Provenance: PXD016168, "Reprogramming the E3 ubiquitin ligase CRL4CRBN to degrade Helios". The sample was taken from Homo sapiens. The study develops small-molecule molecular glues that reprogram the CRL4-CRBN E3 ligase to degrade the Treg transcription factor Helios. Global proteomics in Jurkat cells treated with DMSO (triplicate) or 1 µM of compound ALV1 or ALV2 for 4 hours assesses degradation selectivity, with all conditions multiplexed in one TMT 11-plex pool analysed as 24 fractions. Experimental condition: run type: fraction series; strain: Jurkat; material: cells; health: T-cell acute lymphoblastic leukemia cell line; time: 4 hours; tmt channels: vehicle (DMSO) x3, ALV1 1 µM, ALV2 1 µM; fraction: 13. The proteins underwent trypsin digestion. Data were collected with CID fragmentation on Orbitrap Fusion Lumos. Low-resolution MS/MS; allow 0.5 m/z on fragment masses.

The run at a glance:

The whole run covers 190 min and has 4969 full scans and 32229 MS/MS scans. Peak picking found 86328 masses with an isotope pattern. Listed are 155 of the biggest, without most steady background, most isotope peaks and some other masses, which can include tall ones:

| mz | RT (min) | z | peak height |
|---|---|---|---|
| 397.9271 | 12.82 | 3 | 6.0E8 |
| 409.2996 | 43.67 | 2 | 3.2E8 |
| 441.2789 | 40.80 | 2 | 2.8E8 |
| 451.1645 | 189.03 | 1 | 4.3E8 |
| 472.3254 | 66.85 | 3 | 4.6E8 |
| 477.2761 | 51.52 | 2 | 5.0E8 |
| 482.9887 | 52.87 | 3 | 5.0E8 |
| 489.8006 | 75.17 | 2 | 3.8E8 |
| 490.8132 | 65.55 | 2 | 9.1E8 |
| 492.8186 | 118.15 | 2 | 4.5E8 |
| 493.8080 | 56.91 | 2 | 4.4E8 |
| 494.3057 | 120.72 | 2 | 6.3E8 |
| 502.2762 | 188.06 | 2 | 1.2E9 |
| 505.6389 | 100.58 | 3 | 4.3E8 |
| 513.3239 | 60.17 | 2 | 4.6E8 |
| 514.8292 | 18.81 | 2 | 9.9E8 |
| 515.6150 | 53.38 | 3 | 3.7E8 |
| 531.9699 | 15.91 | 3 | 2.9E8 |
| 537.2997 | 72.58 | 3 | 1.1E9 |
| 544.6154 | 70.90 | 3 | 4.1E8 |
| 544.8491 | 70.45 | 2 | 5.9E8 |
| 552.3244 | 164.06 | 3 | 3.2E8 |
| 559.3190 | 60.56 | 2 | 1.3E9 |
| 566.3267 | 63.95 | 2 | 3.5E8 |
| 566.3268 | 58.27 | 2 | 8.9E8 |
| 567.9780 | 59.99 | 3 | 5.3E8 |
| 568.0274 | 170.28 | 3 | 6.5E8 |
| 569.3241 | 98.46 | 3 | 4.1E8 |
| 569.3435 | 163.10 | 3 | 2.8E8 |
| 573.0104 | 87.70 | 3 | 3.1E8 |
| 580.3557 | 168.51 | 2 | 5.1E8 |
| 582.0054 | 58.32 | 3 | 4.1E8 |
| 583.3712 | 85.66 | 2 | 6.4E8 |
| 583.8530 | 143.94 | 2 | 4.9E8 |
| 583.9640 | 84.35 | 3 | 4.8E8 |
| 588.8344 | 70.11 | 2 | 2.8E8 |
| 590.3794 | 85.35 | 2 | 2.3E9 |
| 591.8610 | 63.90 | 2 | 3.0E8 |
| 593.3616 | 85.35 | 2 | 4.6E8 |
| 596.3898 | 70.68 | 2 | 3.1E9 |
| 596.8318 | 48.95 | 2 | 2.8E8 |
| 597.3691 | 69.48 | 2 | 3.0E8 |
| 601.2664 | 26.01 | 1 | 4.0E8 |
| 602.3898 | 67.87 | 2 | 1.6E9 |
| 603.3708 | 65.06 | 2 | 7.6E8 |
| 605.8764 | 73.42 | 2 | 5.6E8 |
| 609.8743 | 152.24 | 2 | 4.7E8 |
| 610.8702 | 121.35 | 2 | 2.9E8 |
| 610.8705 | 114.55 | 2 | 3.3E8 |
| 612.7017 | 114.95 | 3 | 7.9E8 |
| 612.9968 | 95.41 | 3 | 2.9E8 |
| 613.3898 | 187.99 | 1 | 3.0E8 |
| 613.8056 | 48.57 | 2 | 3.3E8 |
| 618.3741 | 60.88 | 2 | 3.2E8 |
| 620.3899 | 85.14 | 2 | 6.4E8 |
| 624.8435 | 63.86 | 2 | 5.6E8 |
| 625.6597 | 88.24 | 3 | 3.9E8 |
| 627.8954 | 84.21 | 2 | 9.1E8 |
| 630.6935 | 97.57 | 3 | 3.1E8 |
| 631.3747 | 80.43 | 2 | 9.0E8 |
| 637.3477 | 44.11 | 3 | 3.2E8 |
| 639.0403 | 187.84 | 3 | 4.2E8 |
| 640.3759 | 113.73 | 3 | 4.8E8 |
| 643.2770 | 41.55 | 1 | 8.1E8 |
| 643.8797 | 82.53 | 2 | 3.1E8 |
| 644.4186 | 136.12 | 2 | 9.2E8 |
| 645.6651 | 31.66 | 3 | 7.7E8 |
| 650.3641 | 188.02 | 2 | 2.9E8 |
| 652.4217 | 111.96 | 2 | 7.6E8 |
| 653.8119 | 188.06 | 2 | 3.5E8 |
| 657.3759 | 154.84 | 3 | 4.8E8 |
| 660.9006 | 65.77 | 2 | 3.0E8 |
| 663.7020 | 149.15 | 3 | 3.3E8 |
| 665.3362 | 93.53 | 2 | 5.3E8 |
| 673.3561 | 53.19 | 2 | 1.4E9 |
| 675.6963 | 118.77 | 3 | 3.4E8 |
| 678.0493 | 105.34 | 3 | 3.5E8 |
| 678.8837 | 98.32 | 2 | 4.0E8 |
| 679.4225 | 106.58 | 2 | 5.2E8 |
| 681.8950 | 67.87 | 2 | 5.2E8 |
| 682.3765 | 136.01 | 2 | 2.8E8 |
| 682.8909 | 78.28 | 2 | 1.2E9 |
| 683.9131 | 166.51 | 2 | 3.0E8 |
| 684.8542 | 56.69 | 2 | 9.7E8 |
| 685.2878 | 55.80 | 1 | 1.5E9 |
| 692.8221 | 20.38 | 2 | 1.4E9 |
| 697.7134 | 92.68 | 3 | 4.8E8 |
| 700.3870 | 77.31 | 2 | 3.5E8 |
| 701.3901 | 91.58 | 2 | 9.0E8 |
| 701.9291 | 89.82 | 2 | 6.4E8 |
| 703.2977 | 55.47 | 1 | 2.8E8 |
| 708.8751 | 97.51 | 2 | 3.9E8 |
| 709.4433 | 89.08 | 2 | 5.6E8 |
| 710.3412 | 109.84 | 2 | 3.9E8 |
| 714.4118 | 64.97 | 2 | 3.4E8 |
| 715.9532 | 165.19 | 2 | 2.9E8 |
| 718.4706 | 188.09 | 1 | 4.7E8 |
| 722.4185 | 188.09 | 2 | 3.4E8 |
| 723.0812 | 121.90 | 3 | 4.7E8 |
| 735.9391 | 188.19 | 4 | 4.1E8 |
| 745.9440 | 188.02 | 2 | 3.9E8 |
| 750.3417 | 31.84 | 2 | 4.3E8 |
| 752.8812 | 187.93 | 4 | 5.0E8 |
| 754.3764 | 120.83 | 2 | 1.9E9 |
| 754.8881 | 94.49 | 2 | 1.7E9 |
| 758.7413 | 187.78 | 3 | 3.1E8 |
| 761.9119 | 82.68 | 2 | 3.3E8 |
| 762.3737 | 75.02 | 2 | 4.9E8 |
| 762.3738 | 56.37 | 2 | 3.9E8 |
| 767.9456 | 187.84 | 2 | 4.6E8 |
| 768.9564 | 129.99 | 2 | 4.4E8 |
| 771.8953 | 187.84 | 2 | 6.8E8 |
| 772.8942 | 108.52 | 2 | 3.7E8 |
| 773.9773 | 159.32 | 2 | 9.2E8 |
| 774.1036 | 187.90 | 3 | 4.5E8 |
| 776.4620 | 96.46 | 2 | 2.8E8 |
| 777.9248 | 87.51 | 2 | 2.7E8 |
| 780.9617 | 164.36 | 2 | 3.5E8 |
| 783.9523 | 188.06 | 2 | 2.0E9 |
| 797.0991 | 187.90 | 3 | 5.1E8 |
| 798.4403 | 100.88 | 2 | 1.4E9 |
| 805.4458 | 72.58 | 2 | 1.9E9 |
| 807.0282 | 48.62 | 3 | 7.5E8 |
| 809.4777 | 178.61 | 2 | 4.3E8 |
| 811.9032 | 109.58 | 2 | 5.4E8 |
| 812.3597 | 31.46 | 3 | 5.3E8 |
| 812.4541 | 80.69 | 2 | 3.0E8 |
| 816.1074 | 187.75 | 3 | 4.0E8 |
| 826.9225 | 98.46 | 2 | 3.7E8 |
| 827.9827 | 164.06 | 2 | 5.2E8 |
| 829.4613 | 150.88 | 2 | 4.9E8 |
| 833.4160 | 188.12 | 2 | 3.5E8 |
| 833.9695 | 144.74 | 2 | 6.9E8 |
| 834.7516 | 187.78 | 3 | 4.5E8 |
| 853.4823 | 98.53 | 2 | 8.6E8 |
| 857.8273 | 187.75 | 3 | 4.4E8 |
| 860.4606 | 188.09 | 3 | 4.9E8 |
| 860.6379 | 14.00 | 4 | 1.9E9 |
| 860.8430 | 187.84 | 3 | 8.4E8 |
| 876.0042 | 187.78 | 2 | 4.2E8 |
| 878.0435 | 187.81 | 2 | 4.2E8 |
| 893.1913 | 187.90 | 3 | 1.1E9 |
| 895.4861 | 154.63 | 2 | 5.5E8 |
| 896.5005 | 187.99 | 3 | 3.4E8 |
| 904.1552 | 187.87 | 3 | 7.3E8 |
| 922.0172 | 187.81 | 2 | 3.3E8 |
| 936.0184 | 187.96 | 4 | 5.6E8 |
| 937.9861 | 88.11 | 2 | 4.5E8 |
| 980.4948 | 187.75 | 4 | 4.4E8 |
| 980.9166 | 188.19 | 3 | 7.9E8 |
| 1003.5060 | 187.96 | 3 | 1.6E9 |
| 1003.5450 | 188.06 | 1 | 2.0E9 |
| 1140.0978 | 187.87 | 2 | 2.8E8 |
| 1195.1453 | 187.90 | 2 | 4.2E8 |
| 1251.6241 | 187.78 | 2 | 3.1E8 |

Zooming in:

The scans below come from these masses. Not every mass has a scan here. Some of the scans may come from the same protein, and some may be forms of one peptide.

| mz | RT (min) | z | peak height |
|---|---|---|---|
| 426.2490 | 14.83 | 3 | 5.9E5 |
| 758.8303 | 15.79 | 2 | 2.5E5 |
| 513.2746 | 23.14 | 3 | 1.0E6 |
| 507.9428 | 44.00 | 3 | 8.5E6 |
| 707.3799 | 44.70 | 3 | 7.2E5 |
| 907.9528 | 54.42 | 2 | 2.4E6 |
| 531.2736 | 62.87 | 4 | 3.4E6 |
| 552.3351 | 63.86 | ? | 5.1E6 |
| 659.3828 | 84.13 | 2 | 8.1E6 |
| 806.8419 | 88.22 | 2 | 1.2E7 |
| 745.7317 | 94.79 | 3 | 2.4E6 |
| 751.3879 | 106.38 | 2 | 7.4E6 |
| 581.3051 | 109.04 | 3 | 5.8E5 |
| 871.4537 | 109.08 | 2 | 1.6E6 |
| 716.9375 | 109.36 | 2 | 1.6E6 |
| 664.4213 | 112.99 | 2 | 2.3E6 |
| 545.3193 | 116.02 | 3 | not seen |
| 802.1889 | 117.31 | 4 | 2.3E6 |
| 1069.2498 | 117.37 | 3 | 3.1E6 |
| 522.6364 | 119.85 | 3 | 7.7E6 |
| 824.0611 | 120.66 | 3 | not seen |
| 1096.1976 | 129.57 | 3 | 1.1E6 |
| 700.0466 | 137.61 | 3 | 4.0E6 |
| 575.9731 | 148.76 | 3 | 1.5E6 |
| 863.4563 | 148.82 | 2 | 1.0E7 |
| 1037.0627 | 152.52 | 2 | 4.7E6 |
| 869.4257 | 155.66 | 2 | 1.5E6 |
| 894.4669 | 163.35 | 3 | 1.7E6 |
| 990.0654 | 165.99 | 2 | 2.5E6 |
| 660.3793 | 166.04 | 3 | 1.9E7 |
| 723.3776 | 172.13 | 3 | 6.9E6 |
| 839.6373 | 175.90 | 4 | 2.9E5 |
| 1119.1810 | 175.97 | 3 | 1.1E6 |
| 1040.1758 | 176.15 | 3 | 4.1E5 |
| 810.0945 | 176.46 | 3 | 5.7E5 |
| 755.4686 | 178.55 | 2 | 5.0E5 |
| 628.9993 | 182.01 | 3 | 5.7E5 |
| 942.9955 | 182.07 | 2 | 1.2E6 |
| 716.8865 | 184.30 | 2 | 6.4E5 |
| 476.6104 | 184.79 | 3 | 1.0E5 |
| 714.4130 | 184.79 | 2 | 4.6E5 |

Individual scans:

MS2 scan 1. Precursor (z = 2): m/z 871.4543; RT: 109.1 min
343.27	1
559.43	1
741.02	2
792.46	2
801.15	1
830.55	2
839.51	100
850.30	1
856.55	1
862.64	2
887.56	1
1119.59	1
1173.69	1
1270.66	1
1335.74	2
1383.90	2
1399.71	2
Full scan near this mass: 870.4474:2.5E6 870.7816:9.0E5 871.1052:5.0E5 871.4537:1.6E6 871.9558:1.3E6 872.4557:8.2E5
Top candidate: [+229.1629]-ISEM[+15.9949]GSYQELLAR
ID confidence: highly likely
Protein: Multidrug resistance-associated protein 1 (ABCC1, P33527)
Assignments:
m/z 343.27: b1
m/z 559.43: b3
m/z 1270.66: b9
m/z 1399.71: y12

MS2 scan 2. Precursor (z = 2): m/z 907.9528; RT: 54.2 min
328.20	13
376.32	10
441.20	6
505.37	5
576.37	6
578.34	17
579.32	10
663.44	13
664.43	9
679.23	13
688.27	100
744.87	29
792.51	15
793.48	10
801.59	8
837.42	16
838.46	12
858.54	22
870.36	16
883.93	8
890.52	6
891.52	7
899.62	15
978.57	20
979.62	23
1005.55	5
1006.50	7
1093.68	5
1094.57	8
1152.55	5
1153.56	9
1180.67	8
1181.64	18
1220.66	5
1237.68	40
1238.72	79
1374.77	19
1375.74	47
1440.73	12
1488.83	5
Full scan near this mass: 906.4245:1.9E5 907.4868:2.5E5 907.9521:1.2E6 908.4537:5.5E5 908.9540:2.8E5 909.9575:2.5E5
Top candidate: no peptide assigned

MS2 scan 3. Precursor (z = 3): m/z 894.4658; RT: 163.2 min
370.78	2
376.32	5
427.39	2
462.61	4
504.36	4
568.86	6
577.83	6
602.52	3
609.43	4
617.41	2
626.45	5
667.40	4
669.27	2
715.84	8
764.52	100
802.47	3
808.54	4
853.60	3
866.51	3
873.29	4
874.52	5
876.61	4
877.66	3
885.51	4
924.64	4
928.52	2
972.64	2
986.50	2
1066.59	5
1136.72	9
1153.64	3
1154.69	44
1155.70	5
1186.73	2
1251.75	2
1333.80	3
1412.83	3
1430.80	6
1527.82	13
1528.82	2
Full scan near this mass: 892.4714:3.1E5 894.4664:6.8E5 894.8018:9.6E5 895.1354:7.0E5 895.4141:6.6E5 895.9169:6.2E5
Top candidate: [+229.1629]-ELHMLATEPPPGITC[+57.0215]WQDK[+229.1629]
ID confidence: almost certain
Protein: Ubiquitin-conjugating enzyme E2 T (UBE2T, Q9NPD8)
Assignments:
m/z 370.78: b4 2+
m/z 376.32: y1
m/z 427.39: b5 2+
m/z 577.83: b8 2+
m/z 609.43: b3
m/z 617.41: b9-H2O 2+
m/z 626.45: b9 2+
m/z 667.40: y9 2+
m/z 715.84: y10 2+
m/z 764.52: y11 2+
m/z 808.54: b13 2+
m/z 853.60: b5
m/z 924.64: b6
m/z 1066.59: y6
m/z 1136.72: b8-H2O
m/z 1154.69: b8
m/z 1155.70: b8 iso1
m/z 1251.75: b9
m/z 1333.80: y9
m/z 1412.83: y10-H2O
m/z 1430.80: y10
m/z 1527.82: y11
m/z 1528.82: y11 iso1

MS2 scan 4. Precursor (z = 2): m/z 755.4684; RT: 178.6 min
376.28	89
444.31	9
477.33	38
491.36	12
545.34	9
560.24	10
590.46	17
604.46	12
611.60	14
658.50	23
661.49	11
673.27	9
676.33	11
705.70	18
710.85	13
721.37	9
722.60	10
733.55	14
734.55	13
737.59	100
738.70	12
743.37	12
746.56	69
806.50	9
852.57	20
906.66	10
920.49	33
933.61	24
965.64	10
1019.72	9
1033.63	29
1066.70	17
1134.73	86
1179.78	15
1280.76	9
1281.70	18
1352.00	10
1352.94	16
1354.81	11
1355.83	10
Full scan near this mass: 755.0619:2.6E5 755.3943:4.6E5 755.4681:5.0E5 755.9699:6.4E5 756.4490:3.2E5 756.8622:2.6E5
Top candidate: [+229.1629]-TITLTFIDK[+229.1629]
ID confidence: almost certain
Protein: Activator of 90 kDa heat shock protein ATPase homolog 1 (AHSA1, O95433)
Assignments:
m/z 376.28: y1
m/z 444.31: b2
m/z 491.36: y2
m/z 545.34: b3
m/z 590.46: y8 2+
m/z 604.46: y3
m/z 658.50: b4
m/z 733.55: y4-H2O
m/z 746.56: p-H2O 2+
m/z 852.57: y5
m/z 906.66: b6
m/z 965.64: y6
m/z 1019.72: b7
m/z 1066.70: y7
m/z 1134.73: b8
m/z 1179.78: y8

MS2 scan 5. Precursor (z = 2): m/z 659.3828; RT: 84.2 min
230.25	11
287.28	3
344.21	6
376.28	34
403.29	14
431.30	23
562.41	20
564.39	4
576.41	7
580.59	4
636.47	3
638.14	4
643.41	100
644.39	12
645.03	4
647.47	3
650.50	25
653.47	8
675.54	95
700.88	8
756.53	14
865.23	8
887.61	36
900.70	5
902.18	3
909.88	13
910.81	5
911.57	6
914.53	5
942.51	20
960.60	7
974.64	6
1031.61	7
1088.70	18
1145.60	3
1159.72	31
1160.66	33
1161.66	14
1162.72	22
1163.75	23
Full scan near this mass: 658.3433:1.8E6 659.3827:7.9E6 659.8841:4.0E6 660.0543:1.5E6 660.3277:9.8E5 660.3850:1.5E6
Top candidate: [+229.1629]-GGSPDLWK[+229.1629]
ID confidence: almost certain
Protein: Chromosome alignment-maintaining phosphoprotein 1 (CHAMP1, Q96JM3)
Assignments:
m/z 287.28: b1
m/z 344.21: b2
m/z 376.28: y1
m/z 403.29: a3
m/z 431.30: b3
m/z 562.41: y2
m/z 643.41: b5
m/z 644.39: b5 iso1
m/z 650.50: p-H2O 2+
m/z 675.54: y3
m/z 756.53: b6
m/z 887.61: y5
m/z 914.53: a7
m/z 942.51: b7
m/z 974.64: y6
m/z 1031.61: y7

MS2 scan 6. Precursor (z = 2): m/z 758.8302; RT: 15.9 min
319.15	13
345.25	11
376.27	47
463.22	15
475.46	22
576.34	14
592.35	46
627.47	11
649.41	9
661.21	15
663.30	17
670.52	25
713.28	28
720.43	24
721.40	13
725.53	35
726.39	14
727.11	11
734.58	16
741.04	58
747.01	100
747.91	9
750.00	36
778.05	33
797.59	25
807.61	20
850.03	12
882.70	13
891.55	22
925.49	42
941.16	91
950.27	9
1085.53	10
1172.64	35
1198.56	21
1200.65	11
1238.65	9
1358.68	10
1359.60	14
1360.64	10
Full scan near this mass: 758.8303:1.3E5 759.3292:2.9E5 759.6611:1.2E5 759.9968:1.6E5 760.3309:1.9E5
Top candidate: [+229.1629]-DSGC[+57.0215]FEGSESGR
ID confidence: almost certain
Protein: SAM and SH3 domain-containing protein 3 (SASH3, O75995)
Assignments:
m/z 319.15: y3
m/z 345.25: b1
m/z 592.35: y6
m/z 649.41: b4
m/z 750.00: p-H2O 2+
m/z 925.49: b6
m/z 1085.53: y10
m/z 1172.64: y11
m/z 1198.56: b9

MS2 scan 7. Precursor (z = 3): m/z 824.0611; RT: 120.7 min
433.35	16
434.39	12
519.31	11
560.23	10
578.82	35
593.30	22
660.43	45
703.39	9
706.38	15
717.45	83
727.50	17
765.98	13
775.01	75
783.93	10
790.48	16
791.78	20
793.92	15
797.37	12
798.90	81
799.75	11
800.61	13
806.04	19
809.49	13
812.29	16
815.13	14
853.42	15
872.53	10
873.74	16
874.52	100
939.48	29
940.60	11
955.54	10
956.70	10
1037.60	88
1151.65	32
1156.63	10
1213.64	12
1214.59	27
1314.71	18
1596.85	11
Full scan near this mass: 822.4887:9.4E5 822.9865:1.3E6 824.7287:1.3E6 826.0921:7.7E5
Top candidate: [+229.1629]-HSC[+57.0215]IFPGQYNPSFISDESR
ID confidence: almost certain
Protein: Protein HEG homolog 1 (HEG1, Q9ULI3)
Assignments:
m/z 519.31: y9 2+
m/z 578.82: b8 2+
m/z 593.30: y5
m/z 660.43: b9 2+
m/z 706.38: y6
m/z 717.45: b10 2+
m/z 727.50: b4
m/z 765.98: b11 2+
m/z 798.90: y14 2+
m/z 800.61: b12-H2O 2+
m/z 809.49: b12 2+
m/z 853.42: y7
m/z 872.53: y15 2+
m/z 874.52: b5
m/z 939.48: b14 2+
m/z 1037.60: y9
m/z 1151.65: y10
m/z 1156.63: b8
m/z 1314.71: y11
m/z 1596.85: y14

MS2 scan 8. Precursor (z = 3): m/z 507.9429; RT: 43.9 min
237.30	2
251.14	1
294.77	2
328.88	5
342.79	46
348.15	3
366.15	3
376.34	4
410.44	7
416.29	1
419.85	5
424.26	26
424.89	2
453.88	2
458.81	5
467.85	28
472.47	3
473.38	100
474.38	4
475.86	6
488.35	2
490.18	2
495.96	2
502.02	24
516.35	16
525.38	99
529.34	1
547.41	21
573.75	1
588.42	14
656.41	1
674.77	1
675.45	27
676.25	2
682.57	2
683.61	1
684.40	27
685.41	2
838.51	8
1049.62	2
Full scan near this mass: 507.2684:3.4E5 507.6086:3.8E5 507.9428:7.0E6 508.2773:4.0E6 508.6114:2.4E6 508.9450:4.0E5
Top candidate: [+229.1629]-VSMHYSDPK[+229.1629]
ID confidence: almost certain
Protein: RNA-binding protein 10 (RBM10, P98175)
Assignments:
m/z 237.30: y2 2+
m/z 342.79: b4 2+
m/z 376.34: y1
m/z 416.29: b2
m/z 419.85: y5 2+
m/z 424.26: b5 2+
m/z 458.81: b6-H2O 2+
m/z 467.85: b6 2+
m/z 473.38: y2
m/z 474.38: y2 iso1
m/z 502.02: p-H2O 3+
m/z 516.35: b7-H2O 2+
m/z 525.38: b7 2+
m/z 547.41: b3
m/z 588.42: y3
m/z 675.45: y4
m/z 676.25: y4 iso1
m/z 684.40: b4
m/z 685.41: b4 iso1
m/z 838.51: y5
m/z 1049.62: b7

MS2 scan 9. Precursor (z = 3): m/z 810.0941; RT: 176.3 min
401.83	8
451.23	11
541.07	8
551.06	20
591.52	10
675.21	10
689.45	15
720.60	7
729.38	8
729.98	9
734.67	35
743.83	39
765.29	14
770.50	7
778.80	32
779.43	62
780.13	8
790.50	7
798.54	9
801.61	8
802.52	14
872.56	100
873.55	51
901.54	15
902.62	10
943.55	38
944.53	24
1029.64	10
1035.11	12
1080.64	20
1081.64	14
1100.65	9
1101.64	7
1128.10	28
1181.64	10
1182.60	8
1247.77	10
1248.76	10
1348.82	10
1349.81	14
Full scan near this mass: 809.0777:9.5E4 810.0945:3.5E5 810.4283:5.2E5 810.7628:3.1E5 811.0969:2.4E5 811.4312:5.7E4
Top candidate: [+229.1629]-TTQELVQAFTHAPATLEADR
ID confidence: highly likely
Protein: Activator of 90 kDa heat shock protein ATPase homolog 1 (AHSA1, O95433)
Assignments:
m/z 401.83: b5 2+
m/z 541.07: y10 2+
m/z 551.06: b8 2+
m/z 591.52: y11 2+
m/z 675.21: b10 2+
m/z 689.45: b4
m/z 734.67: b11-H2O 2+
m/z 743.83: b11 2+
m/z 778.80: b12 2+
m/z 802.52: b5
m/z 872.56: y8
m/z 873.55: y8 iso1
m/z 901.54: b6
m/z 902.62: b6 iso1
m/z 943.55: y9
m/z 944.53: y9 iso1
m/z 1029.64: b7
m/z 1080.64: y10
m/z 1081.64: y10 iso1
m/z 1100.65: b8
m/z 1101.64: b8 iso1
m/z 1181.64: y11
m/z 1182.60: y11 iso1
m/z 1247.77: b9
m/z 1248.76: b9 iso1
m/z 1348.82: b10

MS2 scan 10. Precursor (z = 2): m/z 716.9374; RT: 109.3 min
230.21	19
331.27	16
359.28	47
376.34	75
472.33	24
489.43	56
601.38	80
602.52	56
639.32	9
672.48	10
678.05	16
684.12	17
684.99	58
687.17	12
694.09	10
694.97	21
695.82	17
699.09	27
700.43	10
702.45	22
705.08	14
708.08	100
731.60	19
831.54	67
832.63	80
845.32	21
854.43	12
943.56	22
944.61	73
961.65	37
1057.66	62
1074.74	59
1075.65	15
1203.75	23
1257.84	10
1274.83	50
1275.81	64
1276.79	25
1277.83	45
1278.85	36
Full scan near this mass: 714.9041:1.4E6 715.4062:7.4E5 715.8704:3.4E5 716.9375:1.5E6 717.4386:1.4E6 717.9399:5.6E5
Top candidate: [+229.1629]-ELETEIIK[+229.1629]
ID confidence: almost certain
Protein: E3 SUMO-protein ligase KIAA1586 (KIAA1586, Q9HCI6)
Assignments:
m/z 331.27: a1
m/z 359.28: b1
m/z 376.34: y1
m/z 472.33: b2
m/z 489.43: y2
m/z 601.38: b3
m/z 602.52: y3
m/z 702.45: b4
m/z 708.08: p-H2O 2+
m/z 731.60: y4
m/z 831.54: b5
m/z 832.63: y5
m/z 943.56: y6-H2O
m/z 944.61: b6
m/z 961.65: y6
m/z 1057.66: b7
m/z 1074.74: y7
m/z 1075.65: y7 iso1

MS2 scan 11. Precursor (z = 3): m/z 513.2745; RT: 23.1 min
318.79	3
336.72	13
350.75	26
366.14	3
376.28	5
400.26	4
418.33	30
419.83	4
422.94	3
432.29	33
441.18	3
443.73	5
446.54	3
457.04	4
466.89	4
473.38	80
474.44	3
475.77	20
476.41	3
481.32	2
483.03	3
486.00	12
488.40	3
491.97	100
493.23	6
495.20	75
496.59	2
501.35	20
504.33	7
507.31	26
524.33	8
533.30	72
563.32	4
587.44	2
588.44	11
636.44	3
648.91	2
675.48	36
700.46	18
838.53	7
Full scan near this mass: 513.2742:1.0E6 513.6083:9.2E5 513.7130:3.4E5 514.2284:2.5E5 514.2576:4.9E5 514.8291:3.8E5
Against scan 8, the neutral mass is about 15.99 Da heavier. Shared peaks include scan 8's y1, y2, y3, y4, y5 and y5 2+. Moved by the same mass, divided by the ion's charge: that scan's b3 to 563.32, b4 to 700.46, b4 2+ to 350.75, b5 2+ to 432.29, b6 2+ to 475.77.
Top candidate: [+229.1629]-VSM[+15.9949]HYSDPK[+229.1629]
ID confidence: almost certain
Protein: RNA-binding protein 10 (RBM10, P98175)
Assignments:
m/z 350.75: b4 2+
m/z 376.28: y1
m/z 419.83: y5 2+
m/z 432.29: b5 2+
m/z 473.38: y2
m/z 474.44: y2 iso1
m/z 475.77: b6 2+
m/z 488.40: y6 2+
m/z 507.31: p-H2O 3+
m/z 524.33: b7-H2O 2+
m/z 533.30: b7 2+
m/z 563.32: b3
m/z 588.44: y3
m/z 675.48: y4
m/z 700.46: b4
m/z 838.53: y5

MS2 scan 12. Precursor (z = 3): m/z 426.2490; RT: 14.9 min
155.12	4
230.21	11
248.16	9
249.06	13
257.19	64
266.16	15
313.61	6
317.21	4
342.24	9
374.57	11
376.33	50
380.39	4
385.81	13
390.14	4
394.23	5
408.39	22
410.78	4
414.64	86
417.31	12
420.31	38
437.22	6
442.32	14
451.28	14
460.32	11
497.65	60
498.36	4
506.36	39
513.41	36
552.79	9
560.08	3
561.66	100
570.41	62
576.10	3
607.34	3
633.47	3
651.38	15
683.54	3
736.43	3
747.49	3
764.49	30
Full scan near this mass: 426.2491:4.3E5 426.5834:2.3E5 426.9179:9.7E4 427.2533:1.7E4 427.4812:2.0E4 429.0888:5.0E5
Top candidate: HQQLSGLHK[+229.1629]
ID confidence: almost certain
Protein: RNA-binding protein 10 (RBM10, P98175)
Assignments:
m/z 248.16: b2-H2O
m/z 249.06: b2-NH3
m/z 257.19: y2 2+
m/z 266.16: b2
m/z 317.21: b6-H2O 2+
m/z 342.24: y4 2+
m/z 376.33: y1
m/z 385.81: y5 2+
m/z 394.23: b3
m/z 420.31: p-H2O 3+
m/z 442.32: y6 2+ or b8-H2O 2+
m/z 451.28: b8 2+
m/z 506.36: y7 2+
m/z 513.41: y2
m/z 570.41: y8 2+
m/z 651.38: b6
m/z 683.54: y4
m/z 747.49: b7-NH3
m/z 764.49: b7

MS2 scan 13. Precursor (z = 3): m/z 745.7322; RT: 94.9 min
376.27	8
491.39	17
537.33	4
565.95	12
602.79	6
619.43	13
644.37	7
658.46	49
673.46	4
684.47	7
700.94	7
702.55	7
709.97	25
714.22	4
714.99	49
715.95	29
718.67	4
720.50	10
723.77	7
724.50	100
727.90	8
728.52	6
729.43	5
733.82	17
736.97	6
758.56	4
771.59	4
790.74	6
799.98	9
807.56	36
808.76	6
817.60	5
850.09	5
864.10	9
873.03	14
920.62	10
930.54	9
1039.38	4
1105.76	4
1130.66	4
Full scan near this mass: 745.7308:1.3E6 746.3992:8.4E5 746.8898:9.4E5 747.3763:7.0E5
Top candidate: [+229.1629]-GHIFGPYEGQISTQDK[+229.1629]
ID confidence: almost certain
Protein: PR domain-containing protein 11 (PRDM11, Q9NQV5)
Assignments:
m/z 376.27: y1
m/z 491.39: y2
m/z 537.33: b3
m/z 565.95: b8 2+
m/z 619.43: y3
m/z 658.46: b10 2+
m/z 684.47: b4
m/z 702.55: y4-H2O
m/z 714.99: b11 2+
m/z 720.50: y4
m/z 758.56: b12 2+
m/z 799.98: b13-H2O 2+
m/z 807.56: y5
m/z 808.76: y5 iso1
m/z 850.09: y13 2+
m/z 864.10: b14-H2O 2+
m/z 873.03: b14 2+
m/z 920.62: y6
m/z 930.54: b15 2+
m/z 1105.76: y8
m/z 1130.66: b8

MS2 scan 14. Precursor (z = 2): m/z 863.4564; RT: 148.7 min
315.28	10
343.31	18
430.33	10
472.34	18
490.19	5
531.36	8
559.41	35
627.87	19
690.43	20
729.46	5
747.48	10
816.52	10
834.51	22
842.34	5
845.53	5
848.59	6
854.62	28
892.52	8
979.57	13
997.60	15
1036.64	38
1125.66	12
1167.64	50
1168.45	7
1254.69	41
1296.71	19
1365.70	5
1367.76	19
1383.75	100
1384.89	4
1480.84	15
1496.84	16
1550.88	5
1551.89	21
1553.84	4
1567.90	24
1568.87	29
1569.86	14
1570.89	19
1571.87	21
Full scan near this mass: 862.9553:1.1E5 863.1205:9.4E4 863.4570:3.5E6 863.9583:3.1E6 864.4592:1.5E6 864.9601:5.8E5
Against scan 1, the neutral mass is about 16.00 Da lighter. The peaks in common include that scan's b1 and b3. Shifted by that mass: scan 1's b9 to 1254.69, y12 to 1383.75.
Top candidate: [+229.1629]-ISEMGSYQELLAR
ID confidence: almost certain
Protein: Multidrug resistance-associated protein 1 (ABCC1, P33527)
Assignments:
m/z 315.28: a1
m/z 343.31: b1
m/z 430.33: b2
m/z 472.34: y4
m/z 531.36: a3
m/z 559.41: b3
m/z 690.43: b4
m/z 747.48: b5
m/z 816.52: b6-H2O
m/z 834.51: b6
m/z 854.62: p-H2O 2+
m/z 892.52: y7
m/z 979.57: y8
m/z 997.60: b7
m/z 1036.64: y9
m/z 1125.66: b8
m/z 1167.64: y10
m/z 1168.45: y10 iso1
m/z 1254.69: b9
m/z 1296.71: y11
m/z 1365.70: y12-H2O
m/z 1367.76: b10
m/z 1383.75: y12
m/z 1384.89: y12 iso1
m/z 1480.84: b11
m/z 1551.89: b12

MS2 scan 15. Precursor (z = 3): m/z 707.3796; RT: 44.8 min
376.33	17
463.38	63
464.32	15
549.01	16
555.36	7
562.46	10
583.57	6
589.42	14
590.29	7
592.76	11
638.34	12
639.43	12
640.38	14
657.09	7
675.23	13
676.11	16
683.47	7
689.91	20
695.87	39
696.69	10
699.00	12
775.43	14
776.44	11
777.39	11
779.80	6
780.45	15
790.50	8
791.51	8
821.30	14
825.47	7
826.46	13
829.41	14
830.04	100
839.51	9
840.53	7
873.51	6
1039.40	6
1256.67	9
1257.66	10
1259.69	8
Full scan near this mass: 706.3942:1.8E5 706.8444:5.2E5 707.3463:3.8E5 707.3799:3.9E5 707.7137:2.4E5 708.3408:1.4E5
Top candidate: [+229.1629]-EPVGAGVSSTSENNVSK[+229.1629]
ID confidence: almost certain
Protein: Isoform 3 of Kinesin-like protein KIF1B (KIF1B, O60333-3)
Assignments:
m/z 376.33: y1
m/z 463.38: y2
m/z 464.32: y2 iso1
m/z 549.01: b10-H2O 2+
m/z 555.36: b3
m/z 562.46: y3
m/z 657.09: b12-H2O 2+
m/z 683.47: b5
m/z 779.80: b14 2+
m/z 790.50: y5
m/z 829.41: b15 2+
m/z 839.51: b7

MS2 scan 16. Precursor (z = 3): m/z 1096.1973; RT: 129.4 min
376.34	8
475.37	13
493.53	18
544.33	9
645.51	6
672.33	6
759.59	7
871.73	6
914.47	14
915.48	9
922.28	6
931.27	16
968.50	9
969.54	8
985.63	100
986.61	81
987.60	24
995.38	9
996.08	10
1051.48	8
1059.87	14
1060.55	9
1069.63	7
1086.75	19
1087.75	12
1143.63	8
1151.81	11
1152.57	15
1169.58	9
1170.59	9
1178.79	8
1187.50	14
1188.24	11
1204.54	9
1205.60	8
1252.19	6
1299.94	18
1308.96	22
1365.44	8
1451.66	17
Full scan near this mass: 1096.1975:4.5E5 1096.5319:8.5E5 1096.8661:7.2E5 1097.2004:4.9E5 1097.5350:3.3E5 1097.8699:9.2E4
Top candidate: [+42.0106]-SEQGDLNQAIAEEGGTEQETATPENGIVK[+229.1629]
ID confidence: highly likely
Protein: cAMP-regulated phosphoprotein 21 (ARPP21, Q9UBL0)
Assignments:
m/z 376.34: y1
m/z 475.37: y2
m/z 493.53: y7 2+ or b9 2+
m/z 645.51: y4
m/z 672.33: b6
m/z 759.59: y5
m/z 914.47: b8
m/z 915.48: b8 iso1
m/z 968.50: b9-NH3
m/z 985.63: y7
m/z 995.38: y17 2+
m/z 1059.87: y18 2+
m/z 1069.63: y8-NH3
m/z 1086.75: y8
m/z 1087.75: y8 iso1
m/z 1151.81: y20 2+ or b22 2+
m/z 1152.57: b11-NH3
m/z 1169.58: b11
m/z 1187.50: y21 2+

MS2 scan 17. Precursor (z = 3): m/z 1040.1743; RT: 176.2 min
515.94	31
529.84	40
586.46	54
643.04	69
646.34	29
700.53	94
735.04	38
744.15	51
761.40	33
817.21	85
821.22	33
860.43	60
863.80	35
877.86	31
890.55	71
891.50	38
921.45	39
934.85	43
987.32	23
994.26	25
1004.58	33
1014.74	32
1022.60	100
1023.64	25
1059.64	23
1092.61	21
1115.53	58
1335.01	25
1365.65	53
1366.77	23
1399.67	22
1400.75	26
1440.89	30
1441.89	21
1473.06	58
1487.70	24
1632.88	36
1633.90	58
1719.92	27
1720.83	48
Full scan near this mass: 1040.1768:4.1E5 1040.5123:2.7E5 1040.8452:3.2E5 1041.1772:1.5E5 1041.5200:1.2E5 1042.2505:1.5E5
Top candidate: [+229.1629]-SLTTEC[+57.0215]HLLDSPGLNC[+57.0215]SNPFTQLER
ID confidence: almost certain
Protein: Disks large-associated protein 5 (DLGAP5, Q15398)
Assignments:
m/z 529.84: b7 2+
m/z 586.46: b8 2+
m/z 643.04: b9 2+
m/z 646.34: y5
m/z 700.53: b10 2+
m/z 744.15: b11 2+
m/z 761.40: b5
m/z 817.21: y14 2+
m/z 821.22: b13 2+
m/z 860.43: y15 2+
m/z 863.80: y22 3+
m/z 877.86: b14 2+
m/z 890.55: y7
m/z 891.50: y7 iso1
m/z 921.45: b6
m/z 934.85: b15 2+ or y24 3+
m/z 1004.58: y8
m/z 1014.74: b16 2+
m/z 1365.65: y11
m/z 1366.77: y11 iso1
m/z 1473.06: b24 2+
m/z 1632.88: y14
m/z 1719.92: y15

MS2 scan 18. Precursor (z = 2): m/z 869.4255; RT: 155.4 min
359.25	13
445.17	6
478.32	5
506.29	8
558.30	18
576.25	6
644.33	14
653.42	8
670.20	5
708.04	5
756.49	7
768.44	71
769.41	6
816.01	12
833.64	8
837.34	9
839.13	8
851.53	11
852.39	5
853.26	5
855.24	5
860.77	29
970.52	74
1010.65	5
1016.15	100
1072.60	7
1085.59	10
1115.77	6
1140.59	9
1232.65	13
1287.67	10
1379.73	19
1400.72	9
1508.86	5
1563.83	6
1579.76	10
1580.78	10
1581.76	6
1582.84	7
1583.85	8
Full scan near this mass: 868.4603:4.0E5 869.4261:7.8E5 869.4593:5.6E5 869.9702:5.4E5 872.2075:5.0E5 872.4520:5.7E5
Top candidate: [+229.1629]-EFFDSNGNFLYR
ID confidence: almost certain
Protein: Neugrin (NGRN, Q9NPE2)
Assignments:
m/z 359.25: b1
m/z 478.32: a2
m/z 506.29: b2
m/z 653.42: b3
m/z 768.44: b4
m/z 837.34: b5-H2O
m/z 860.77: p-H2O 2+
m/z 970.52: y8
m/z 1085.59: y9
m/z 1140.59: b8
m/z 1232.65: y10
m/z 1287.67: b9
m/z 1379.73: y11
m/z 1400.72: b10
m/z 1563.83: b11

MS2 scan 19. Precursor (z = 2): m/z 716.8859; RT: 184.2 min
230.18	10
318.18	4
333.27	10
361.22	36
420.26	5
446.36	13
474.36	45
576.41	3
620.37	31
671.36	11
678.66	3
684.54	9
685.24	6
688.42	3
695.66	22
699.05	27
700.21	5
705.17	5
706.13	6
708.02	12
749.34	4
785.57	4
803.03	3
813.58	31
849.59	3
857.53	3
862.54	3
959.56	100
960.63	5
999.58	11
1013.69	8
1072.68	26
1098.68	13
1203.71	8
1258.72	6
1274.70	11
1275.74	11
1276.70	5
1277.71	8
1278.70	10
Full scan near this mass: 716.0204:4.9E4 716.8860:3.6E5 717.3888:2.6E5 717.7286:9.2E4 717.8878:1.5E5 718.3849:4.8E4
Top candidate: [+229.1629]-MIPIEWVC[+57.0215]R
ID confidence: almost certain
Protein: Bifunctional phosphoribosylaminoimidazole carboxylase/phosphoribosylaminoimidazole succinocarboxamide synthetase (PAICS, P22234)
Assignments:
m/z 318.18: y2-NH3
m/z 333.27: a1
m/z 361.22: b1
m/z 446.36: a2
m/z 474.36: b2
m/z 620.37: y4
m/z 684.54: b4
m/z 708.02: p-H2O 2+
m/z 749.34: y5
m/z 785.57: a5
m/z 813.58: b5
m/z 862.54: y6
m/z 959.56: y7
m/z 960.63: y7 iso1
m/z 999.58: b6
m/z 1072.68: y8
m/z 1098.68: b7
m/z 1258.72: b8

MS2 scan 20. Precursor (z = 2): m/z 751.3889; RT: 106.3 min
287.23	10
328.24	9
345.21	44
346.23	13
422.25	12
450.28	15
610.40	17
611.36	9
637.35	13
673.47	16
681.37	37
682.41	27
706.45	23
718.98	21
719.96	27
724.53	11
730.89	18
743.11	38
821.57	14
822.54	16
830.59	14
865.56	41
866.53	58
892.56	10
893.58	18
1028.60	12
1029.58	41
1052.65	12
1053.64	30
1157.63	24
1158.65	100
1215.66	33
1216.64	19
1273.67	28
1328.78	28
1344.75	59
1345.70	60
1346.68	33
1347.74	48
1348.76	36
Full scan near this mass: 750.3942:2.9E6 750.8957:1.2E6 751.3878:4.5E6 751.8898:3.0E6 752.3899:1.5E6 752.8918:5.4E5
Top candidate: [+229.1629]-GYC[+57.0215]AALYEGLR
ID confidence: almost certain
Protein: Gametogenetin-binding protein 2 (GGNBP2, Q9H3C7)
Assignments:
m/z 287.23: b1
m/z 328.24: y3-NH3
m/z 345.21: y3
m/z 422.25: a2
m/z 450.28: b2
m/z 610.40: b3
m/z 637.35: y5
m/z 681.37: b4
m/z 821.57: y7
m/z 865.56: b6
m/z 892.56: y8
m/z 1028.60: b7
m/z 1052.65: y9
m/z 1157.63: b8
m/z 1215.66: y10
m/z 1216.64: y10 iso1

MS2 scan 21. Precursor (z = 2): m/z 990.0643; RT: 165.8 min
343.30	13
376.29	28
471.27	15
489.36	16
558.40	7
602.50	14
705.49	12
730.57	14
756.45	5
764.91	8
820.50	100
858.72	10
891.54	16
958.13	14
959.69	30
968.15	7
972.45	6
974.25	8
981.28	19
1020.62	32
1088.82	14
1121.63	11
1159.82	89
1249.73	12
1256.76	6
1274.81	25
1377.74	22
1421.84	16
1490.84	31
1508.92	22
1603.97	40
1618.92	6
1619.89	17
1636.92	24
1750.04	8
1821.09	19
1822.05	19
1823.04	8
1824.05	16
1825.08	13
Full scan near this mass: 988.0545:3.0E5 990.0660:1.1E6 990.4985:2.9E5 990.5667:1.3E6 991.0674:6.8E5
Top candidate: [+229.1629]-IQSFDAETQQLLK[+229.1629]
ID confidence: almost certain
Protein: MIF4G domain-containing protein (MIF4GD, A9UHW6)
Assignments:
m/z 343.30: b1
m/z 376.29: y1
m/z 489.36: y2
m/z 558.40: b3
m/z 602.50: y3
m/z 705.49: b4
m/z 730.57: y4
m/z 820.50: b5
m/z 858.72: y5
m/z 891.54: b6
m/z 959.69: y6
m/z 981.28: p-H2O 2+
m/z 1020.62: b7
m/z 1088.82: y7
m/z 1121.63: b8
m/z 1159.82: y8
m/z 1249.73: b9
m/z 1256.76: y9-H2O
m/z 1274.81: y9
m/z 1377.74: b10
m/z 1421.84: y10
m/z 1490.84: b11
m/z 1508.92: y11
m/z 1603.97: b12
m/z 1618.92: y12-H2O
m/z 1619.89: y12-NH3
m/z 1636.92: y12

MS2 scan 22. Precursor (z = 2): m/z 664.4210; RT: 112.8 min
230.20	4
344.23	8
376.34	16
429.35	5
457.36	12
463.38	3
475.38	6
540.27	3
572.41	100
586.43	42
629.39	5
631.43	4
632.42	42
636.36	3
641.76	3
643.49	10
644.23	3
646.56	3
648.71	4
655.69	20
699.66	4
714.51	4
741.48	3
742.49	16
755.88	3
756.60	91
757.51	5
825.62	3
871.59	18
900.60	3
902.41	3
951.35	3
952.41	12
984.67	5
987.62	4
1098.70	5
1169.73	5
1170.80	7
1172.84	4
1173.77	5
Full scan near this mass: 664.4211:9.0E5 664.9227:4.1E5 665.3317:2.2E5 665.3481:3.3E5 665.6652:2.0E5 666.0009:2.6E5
Top candidate: [+229.1629]-NLN[+0.9840]GLPIK[+229.1629]
ID confidence: almost certain
Protein: Disks large-associated protein 5 (DLGAP5, Q15398)
Assignments:
m/z 344.23: b1
m/z 376.34: y1
m/z 429.35: a2
m/z 457.36: b2
m/z 572.41: b3
m/z 586.43: y3
m/z 629.39: b4
m/z 655.69: p-H2O 2+
m/z 699.66: y4
m/z 714.51: a5
m/z 742.49: b5
m/z 756.60: y5
m/z 757.51: y5 iso1
m/z 871.59: y6
m/z 952.41: b7
m/z 984.67: y7

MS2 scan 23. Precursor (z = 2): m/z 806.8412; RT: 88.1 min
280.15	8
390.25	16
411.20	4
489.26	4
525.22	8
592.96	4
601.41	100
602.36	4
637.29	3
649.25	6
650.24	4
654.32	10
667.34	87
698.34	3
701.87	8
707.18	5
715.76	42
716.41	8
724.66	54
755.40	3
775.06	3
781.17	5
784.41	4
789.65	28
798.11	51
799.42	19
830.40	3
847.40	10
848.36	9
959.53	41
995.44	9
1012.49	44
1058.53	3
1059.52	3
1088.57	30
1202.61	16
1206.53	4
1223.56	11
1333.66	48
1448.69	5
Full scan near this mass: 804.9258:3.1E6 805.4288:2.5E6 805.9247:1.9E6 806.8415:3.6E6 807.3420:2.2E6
Top candidate: [+229.1629]-C[+57.0215]PNPTC[+57.0215]ENMNF
ID confidence: almost certain
Protein: RNA-binding protein FUS (FUS, P35637)
Assignments:
m/z 280.15: y2
m/z 390.25: b1
m/z 411.20: y3
m/z 525.22: y4
m/z 601.41: b3
m/z 602.36: b3 iso1
m/z 637.29: y5-NH3
m/z 654.32: y5
m/z 698.34: b4
m/z 798.11: p-H2O 2+
m/z 799.42: b5
m/z 959.53: b6
m/z 995.44: y8-NH3
m/z 1012.49: y8
m/z 1088.57: b7
m/z 1202.61: b8
m/z 1206.53: y10-NH3
m/z 1223.56: y10
m/z 1333.66: b9

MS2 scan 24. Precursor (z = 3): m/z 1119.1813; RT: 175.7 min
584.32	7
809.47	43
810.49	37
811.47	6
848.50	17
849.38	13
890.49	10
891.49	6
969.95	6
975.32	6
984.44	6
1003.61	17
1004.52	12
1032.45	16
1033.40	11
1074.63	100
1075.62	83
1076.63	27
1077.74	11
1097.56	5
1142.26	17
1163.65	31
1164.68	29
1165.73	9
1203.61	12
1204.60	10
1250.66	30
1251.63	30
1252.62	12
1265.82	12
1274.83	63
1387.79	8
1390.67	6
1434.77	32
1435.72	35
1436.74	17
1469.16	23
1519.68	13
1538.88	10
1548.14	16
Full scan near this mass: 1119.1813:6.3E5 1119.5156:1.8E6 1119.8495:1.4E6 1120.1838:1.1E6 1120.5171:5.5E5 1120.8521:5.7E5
Top candidate: [+229.1629]-QASTGSELC[+57.0215]SPSPGSGSFGEEPPAPQYTGPF
ID confidence: highly likely
Protein: SAM and SH3 domain-containing protein 3 (SASH3, O75995)
Assignments:
m/z 584.32: y5
m/z 809.47: y7
m/z 890.49: b7
m/z 891.49: b7 iso1
m/z 984.44: b18 2+
m/z 1003.61: b8
m/z 1004.52: b8 iso1
m/z 1074.63: y10
m/z 1075.62: y10 iso1
m/z 1163.65: b9
m/z 1203.61: y11
m/z 1204.60: y11 iso1
m/z 1250.66: b10
m/z 1434.77: b12
m/z 1435.72: b12 iso1
m/z 1519.68: y14-NH3

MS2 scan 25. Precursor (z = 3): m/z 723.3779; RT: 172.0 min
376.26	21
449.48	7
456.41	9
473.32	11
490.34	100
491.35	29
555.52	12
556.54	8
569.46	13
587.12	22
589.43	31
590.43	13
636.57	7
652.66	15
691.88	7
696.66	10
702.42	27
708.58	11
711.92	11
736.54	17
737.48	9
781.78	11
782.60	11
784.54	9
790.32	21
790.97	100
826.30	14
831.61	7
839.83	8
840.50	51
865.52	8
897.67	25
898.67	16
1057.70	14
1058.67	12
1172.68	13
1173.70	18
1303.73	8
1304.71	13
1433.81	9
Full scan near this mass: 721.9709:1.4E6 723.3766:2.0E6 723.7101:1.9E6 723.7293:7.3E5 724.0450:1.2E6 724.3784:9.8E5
Top candidate: [+229.1629]-ILVDNLC[+57.0215]DMEM[+15.9949]VNK[+229.1629]
ID confidence: almost certain
Protein: Protein phosphatase 1 regulatory subunit 12A (PPP1R12A, O14974)
Assignments:
m/z 376.26: y1
m/z 449.48: b6 2+
m/z 456.41: b2
m/z 473.32: y2-NH3
m/z 490.34: y2
m/z 491.35: y2 iso1
m/z 555.52: b3
m/z 587.12: b8 2+
m/z 589.43: y3
m/z 590.43: y3 iso1
m/z 636.57: y8 2+
m/z 652.66: b9 2+
m/z 736.54: y4
m/z 737.48: y4 iso1
m/z 784.54: b5
m/z 790.32: b11 2+
m/z 839.83: b12 2+
m/z 865.52: y5
m/z 897.67: b6
m/z 898.67: b6 iso1
m/z 1057.70: b7
m/z 1172.68: b8
m/z 1303.73: b9

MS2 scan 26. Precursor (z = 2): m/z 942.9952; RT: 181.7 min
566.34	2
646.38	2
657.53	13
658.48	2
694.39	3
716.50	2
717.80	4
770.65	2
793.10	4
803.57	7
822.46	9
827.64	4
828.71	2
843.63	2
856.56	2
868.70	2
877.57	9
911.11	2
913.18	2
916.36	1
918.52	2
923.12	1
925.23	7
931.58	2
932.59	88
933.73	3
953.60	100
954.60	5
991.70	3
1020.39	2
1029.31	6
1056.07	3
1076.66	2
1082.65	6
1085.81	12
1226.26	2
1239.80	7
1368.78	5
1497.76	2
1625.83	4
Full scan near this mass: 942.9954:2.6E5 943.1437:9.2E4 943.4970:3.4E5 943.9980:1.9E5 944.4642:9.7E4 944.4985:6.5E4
Top candidate: [+229.1629]-LM[+15.9949]EALEPPLEEQQI
ID confidence: almost certain
Protein: Chromosome alignment-maintaining phosphoprotein 1 (CHAMP1, Q96JM3)
Assignments:
m/z 646.38: y5
m/z 803.57: b5
m/z 856.56: y7
m/z 932.59: b6
m/z 933.73: b6 iso1
m/z 953.60: y8
m/z 954.60: y8 iso1
m/z 1082.65: y9
m/z 1239.80: b9
m/z 1368.78: b10
m/z 1497.76: b11
m/z 1625.83: b12

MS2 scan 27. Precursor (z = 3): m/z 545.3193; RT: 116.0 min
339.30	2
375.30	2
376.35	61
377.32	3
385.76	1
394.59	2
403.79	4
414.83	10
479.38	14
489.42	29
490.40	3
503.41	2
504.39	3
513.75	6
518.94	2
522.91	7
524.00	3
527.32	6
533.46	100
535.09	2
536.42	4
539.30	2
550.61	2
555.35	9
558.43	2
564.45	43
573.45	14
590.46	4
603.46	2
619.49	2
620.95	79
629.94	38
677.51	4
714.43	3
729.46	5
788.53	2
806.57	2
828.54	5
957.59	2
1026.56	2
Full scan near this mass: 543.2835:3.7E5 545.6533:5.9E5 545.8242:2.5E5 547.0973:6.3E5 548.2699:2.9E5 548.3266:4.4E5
Top candidate: [+229.1629]-ELQEVESTLK[+229.1629]
ID confidence: almost certain
Protein: Neugrin (NGRN, Q9NPE2)
Assignments:
m/z 376.35: y1
m/z 377.32: y1 iso1
m/z 403.79: y5 2+
m/z 414.83: b5 2+
m/z 479.38: b6 2+
m/z 489.42: y2
m/z 490.40: y2 iso1
m/z 513.75: b7-H2O 2+
m/z 522.91: b7 2+
m/z 564.45: b8-H2O 2+
m/z 573.45: b8 2+ or y3-NH3
m/z 590.46: y3
m/z 620.95: b9-H2O 2+
m/z 629.94: b9 2+
m/z 677.51: y4
m/z 729.46: b4
m/z 806.57: y5
m/z 828.54: b5
m/z 957.59: b6

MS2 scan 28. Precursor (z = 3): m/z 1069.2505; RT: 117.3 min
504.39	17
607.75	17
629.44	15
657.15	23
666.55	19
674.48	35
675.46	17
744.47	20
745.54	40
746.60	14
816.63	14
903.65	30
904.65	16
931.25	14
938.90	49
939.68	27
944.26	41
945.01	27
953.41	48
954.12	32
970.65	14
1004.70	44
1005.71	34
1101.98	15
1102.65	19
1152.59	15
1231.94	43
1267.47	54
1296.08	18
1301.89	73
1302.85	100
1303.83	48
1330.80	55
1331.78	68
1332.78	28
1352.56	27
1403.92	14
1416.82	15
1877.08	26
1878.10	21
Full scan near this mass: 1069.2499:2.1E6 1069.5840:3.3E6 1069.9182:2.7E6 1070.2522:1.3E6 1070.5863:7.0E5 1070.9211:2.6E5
Top candidate: [+229.1629]-RQDDLISSSVPSTTSTPTVTSAAGLQK[+229.1629]
ID confidence: highly likely
Protein: Protein phosphatase 1 regulatory subunit 12A (PPP1R12A, O14974)
Assignments:
m/z 504.39: y2
m/z 629.44: b3
m/z 674.48: y4
m/z 675.46: y4 iso1
m/z 744.47: b4
m/z 745.54: y5
m/z 746.60: y5 iso1
m/z 816.63: y6
m/z 903.65: y7
m/z 904.65: y7 iso1
m/z 938.90: y17 2+
m/z 944.26: b16-H2O 2+
m/z 953.41: b16 2+
m/z 970.65: b6
m/z 1004.70: y8
m/z 1005.71: y8 iso1
m/z 1101.98: b19 2+
m/z 1152.59: b20 2+
m/z 1231.94: y23 2+
m/z 1301.89: y11
m/z 1302.85: a10
m/z 1330.80: b10
m/z 1877.08: a16

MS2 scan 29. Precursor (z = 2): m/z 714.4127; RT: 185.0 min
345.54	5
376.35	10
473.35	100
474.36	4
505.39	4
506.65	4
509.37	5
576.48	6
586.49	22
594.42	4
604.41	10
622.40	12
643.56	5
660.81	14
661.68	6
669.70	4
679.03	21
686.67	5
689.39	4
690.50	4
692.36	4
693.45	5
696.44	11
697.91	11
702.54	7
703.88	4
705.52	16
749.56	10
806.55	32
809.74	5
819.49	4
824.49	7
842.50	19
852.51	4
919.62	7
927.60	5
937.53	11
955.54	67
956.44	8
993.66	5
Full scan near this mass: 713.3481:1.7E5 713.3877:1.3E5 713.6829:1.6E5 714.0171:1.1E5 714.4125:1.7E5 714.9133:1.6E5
Top candidate: TMYLLGYIPK[+229.1629]
ID confidence: almost certain
Protein: Coatomer subunit beta' (COPB2, P35606)
Assignments:
m/z 376.35: y1
m/z 473.35: y2
m/z 474.36: y2 iso1
m/z 509.37: b4
m/z 586.49: y3
m/z 594.42: a5
m/z 604.41: b5-H2O
m/z 622.40: b5
m/z 705.52: p-H2O 2+
m/z 749.56: y4
m/z 806.55: y5
m/z 824.49: b7-H2O
m/z 842.50: b7
m/z 919.62: y6
m/z 927.60: a8
m/z 937.53: b8-H2O
m/z 955.54: b8
m/z 956.44: b8 iso1

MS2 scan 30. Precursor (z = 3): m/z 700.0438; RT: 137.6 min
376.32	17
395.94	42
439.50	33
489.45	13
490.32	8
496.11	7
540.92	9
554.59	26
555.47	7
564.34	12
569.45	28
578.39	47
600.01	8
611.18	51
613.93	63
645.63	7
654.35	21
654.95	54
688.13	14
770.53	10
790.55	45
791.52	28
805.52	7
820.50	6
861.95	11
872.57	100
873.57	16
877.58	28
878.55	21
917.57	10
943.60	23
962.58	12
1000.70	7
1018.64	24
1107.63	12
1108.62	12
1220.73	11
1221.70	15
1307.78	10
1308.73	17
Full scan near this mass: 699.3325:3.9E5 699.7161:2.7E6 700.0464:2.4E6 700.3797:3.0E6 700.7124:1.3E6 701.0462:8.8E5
Compared with scan 9, the neutral mass is about 330.15 Da lighter. Recurring here: that scan's y8, y9 and y10 2+. Moved by the same mass, divided by the ion's charge: that scan's b8 to 770.53 (b5 here), b9 to 917.57 (b6 here), b10 to 1018.64 (b7 here), b11 2+ to 578.39 (b8 2+ here), b12 2+ to 613.93 (b9 2+ here).
Top candidate: [+229.1629]-ELVQAFTHAPATLEADR
ID confidence: highly likely
Protein: Activator of 90 kDa heat shock protein ATPase homolog 1 (AHSA1, O95433)
Assignments:
m/z 540.92: y10 2+
m/z 569.45: b8-H2O 2+
m/z 578.39: b8 2+
m/z 613.93: b9 2+
m/z 770.53: b5
m/z 872.57: y8
m/z 873.57: y8 iso1
m/z 917.57: b6
m/z 943.60: y9
m/z 962.58: b16 2+
m/z 1000.70: b7-H2O
m/z 1018.64: b7

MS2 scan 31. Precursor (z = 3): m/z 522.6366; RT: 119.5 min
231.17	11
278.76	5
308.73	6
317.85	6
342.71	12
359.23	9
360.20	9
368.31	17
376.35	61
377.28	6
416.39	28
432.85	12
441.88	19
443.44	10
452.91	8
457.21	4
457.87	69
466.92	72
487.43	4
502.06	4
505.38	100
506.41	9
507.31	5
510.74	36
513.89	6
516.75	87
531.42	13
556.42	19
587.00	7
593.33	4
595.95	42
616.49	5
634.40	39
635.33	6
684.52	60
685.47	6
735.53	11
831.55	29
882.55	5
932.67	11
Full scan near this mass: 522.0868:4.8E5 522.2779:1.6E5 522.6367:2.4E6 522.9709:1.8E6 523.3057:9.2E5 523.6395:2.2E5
Top candidate: [+229.1629]-NVLQFTEEK[+229.1629]
ID confidence: almost certain
Protein: Chromosome alignment-maintaining phosphoprotein 1 (CHAMP1, Q96JM3)
Assignments:
m/z 278.76: b3 2+
m/z 317.85: y3 2+
m/z 342.71: b4 2+
m/z 359.23: y4-H2O 2+ or y1-NH3
m/z 368.31: y4 2+
m/z 376.35: y1
m/z 377.28: y1 iso1
m/z 416.39: b5 2+
m/z 432.85: y5-H2O 2+
m/z 441.88: y5 2+
m/z 443.44: b2
m/z 457.87: b6-H2O 2+
m/z 466.92: b6 2+
m/z 487.43: y2-H2O
m/z 505.38: y2
m/z 506.41: y2 iso1
m/z 516.75: p-H2O 3+
m/z 531.42: b7 2+
m/z 556.42: b3
m/z 587.00: b8-H2O 2+
m/z 595.95: b8 2+
m/z 616.49: y3-H2O
m/z 634.40: y3
m/z 635.33: y3 iso1
m/z 684.52: b4
m/z 685.47: b4 iso1
m/z 735.53: y4
m/z 831.55: b5
m/z 882.55: y5
m/z 932.67: b6

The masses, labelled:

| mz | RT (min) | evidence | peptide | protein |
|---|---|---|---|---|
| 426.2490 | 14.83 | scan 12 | HQQLSGLHK[+229.1629] | RBM10 |
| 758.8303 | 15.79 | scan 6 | [+229.1629]-DSGC[+57.0215]FEGSESGR | SASH3 |
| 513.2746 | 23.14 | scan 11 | [+229.1629]-VSM[+15.9949]HYSDPK[+229.1629] | RBM10 |
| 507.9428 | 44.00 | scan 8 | [+229.1629]-VSMHYSDPK[+229.1629] | RBM10 |
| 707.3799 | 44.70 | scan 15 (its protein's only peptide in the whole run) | [+229.1629]-EPVGAGVSSTSENNVSK[+229.1629] | KIF1B (rests on one peptide) |
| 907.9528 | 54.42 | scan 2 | not assigned | - |
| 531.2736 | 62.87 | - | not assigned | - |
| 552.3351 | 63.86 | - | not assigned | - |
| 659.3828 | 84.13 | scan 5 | [+229.1629]-GGSPDLWK[+229.1629] | CHAMP1 |
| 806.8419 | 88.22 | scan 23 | [+229.1629]-C[+57.0215]PNPTC[+57.0215]ENMNF | FUS |
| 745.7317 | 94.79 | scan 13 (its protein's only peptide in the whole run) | [+229.1629]-GHIFGPYEGQISTQDK[+229.1629] | PRDM11 (rests on one peptide) |
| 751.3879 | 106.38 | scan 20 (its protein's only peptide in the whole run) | [+229.1629]-GYC[+57.0215]AALYEGLR | GGNBP2 (rests on one peptide) |
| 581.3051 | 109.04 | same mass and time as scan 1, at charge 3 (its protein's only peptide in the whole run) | [+229.1629]-ISEM[+15.9949]GSYQELLAR | ABCC1 (rests on one peptide) |
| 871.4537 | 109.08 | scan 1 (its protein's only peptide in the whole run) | [+229.1629]-ISEM[+15.9949]GSYQELLAR | ABCC1 (rests on one peptide) |
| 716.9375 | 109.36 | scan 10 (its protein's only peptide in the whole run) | [+229.1629]-ELETEIIK[+229.1629] | KIAA1586 (rests on one peptide) |
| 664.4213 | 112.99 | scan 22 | [+229.1629]-NLN[+0.9840]GLPIK[+229.1629] | DLGAP5 |
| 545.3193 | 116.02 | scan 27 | [+229.1629]-ELQEVESTLK[+229.1629] | NGRN |
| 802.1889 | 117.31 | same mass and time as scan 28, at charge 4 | [+229.1629]-RQDDLISSSVPSTTSTPTVTSAAGLQK[+229.1629] | PPP1R12A |
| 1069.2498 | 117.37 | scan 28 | [+229.1629]-RQDDLISSSVPSTTSTPTVTSAAGLQK[+229.1629] | PPP1R12A |
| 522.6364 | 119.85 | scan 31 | [+229.1629]-NVLQFTEEK[+229.1629] | CHAMP1 |
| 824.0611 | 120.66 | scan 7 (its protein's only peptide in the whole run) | [+229.1629]-HSC[+57.0215]IFPGQYNPSFISDESR | HEG1 (rests on one peptide) |
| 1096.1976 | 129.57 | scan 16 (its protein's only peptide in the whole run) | [+42.0106]-SEQGDLNQAIAEEGGTEQETATPENGIVK[+229.1629] | ARPP21 (rests on one peptide) |
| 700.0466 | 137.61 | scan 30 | [+229.1629]-ELVQAFTHAPATLEADR | AHSA1 |
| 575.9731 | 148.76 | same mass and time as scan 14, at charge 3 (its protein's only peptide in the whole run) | [+229.1629]-ISEMGSYQELLAR | ABCC1 (rests on one peptide) |
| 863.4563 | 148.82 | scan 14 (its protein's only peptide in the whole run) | [+229.1629]-ISEMGSYQELLAR | ABCC1 (rests on one peptide) |
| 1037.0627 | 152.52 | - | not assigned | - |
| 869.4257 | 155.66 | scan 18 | [+229.1629]-EFFDSNGNFLYR | NGRN |
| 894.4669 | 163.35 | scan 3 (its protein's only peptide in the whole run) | [+229.1629]-ELHMLATEPPPGITC[+57.0215]WQDK[+229.1629] | UBE2T (rests on one peptide) |
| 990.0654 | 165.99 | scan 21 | [+229.1629]-IQSFDAETQQLLK[+229.1629] | MIF4GD |
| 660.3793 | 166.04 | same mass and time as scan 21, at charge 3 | [+229.1629]-IQSFDAETQQLLK[+229.1629] | MIF4GD |
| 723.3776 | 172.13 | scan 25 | [+229.1629]-ILVDNLC[+57.0215]DMEM[+15.9949]VNK[+229.1629] | PPP1R12A |
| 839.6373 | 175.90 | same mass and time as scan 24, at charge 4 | [+229.1629]-QASTGSELC[+57.0215]SPSPGSGSFGEEPPAPQYTGPF | SASH3 |
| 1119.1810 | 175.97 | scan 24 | [+229.1629]-QASTGSELC[+57.0215]SPSPGSGSFGEEPPAPQYTGPF | SASH3 |
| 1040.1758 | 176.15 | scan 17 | [+229.1629]-SLTTEC[+57.0215]HLLDSPGLNC[+57.0215]SNPFTQLER | DLGAP5 |
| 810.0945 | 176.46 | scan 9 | [+229.1629]-TTQELVQAFTHAPATLEADR | AHSA1 |
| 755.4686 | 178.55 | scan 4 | [+229.1629]-TITLTFIDK[+229.1629] | AHSA1 |
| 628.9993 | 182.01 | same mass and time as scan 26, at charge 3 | [+229.1629]-LM[+15.9949]EALEPPLEEQQI | CHAMP1 |
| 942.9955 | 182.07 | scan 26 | [+229.1629]-LM[+15.9949]EALEPPLEEQQI | CHAMP1 |
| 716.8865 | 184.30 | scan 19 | [+229.1629]-MIPIEWVC[+57.0215]R | PAICS |
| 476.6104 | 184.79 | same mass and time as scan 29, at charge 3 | TMYLLGYIPK[+229.1629] | COPB2 |
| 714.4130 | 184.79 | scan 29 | TMYLLGYIPK[+229.1629] | COPB2 |

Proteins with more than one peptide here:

- Scans 4, 9 and 30: 3 peptides of Activator of 90 kDa heat shock protein ATPase homolog 1 (AHSA1, O95433). These scans cover residues 227-246 and 286-294 of its 338 residues.
- Scans 5, 26 and 31: 3 peptides of Chromosome alignment-maintaining phosphoprotein 1 (CHAMP1, Q96JM3). These scans cover residues 474-481, 681-689 and 799-812 of its 812 residues.
- Scans 6 and 24: 2 peptides of SAM and SH3 domain-containing protein 3 (SASH3, O75995). These scans cover residues 144-174 and 348-359 of its 380 residues.
- Scans 8, 11 and 12: 2 peptides of RNA-binding protein 10 (RBM10, P98175). These scans cover residues 202-210 and 777-785 of its 930 residues.
- Scans 17 and 22: 2 peptides of Disks large-associated protein 5 (DLGAP5, Q15398). These scans cover residues 404-411 and 796-820 of its 846 residues.
- Scans 18 and 27: 2 peptides of Neugrin (NGRN, Q9NPE2). These scans cover residues 49-58 and 279-290 of its 291 residues.
- Scans 25 and 28: 2 peptides of Protein phosphatase 1 regulatory subunit 12A (PPP1R12A, O14974). These scans cover residues 250-263 and 558-584 of its 1030 residues.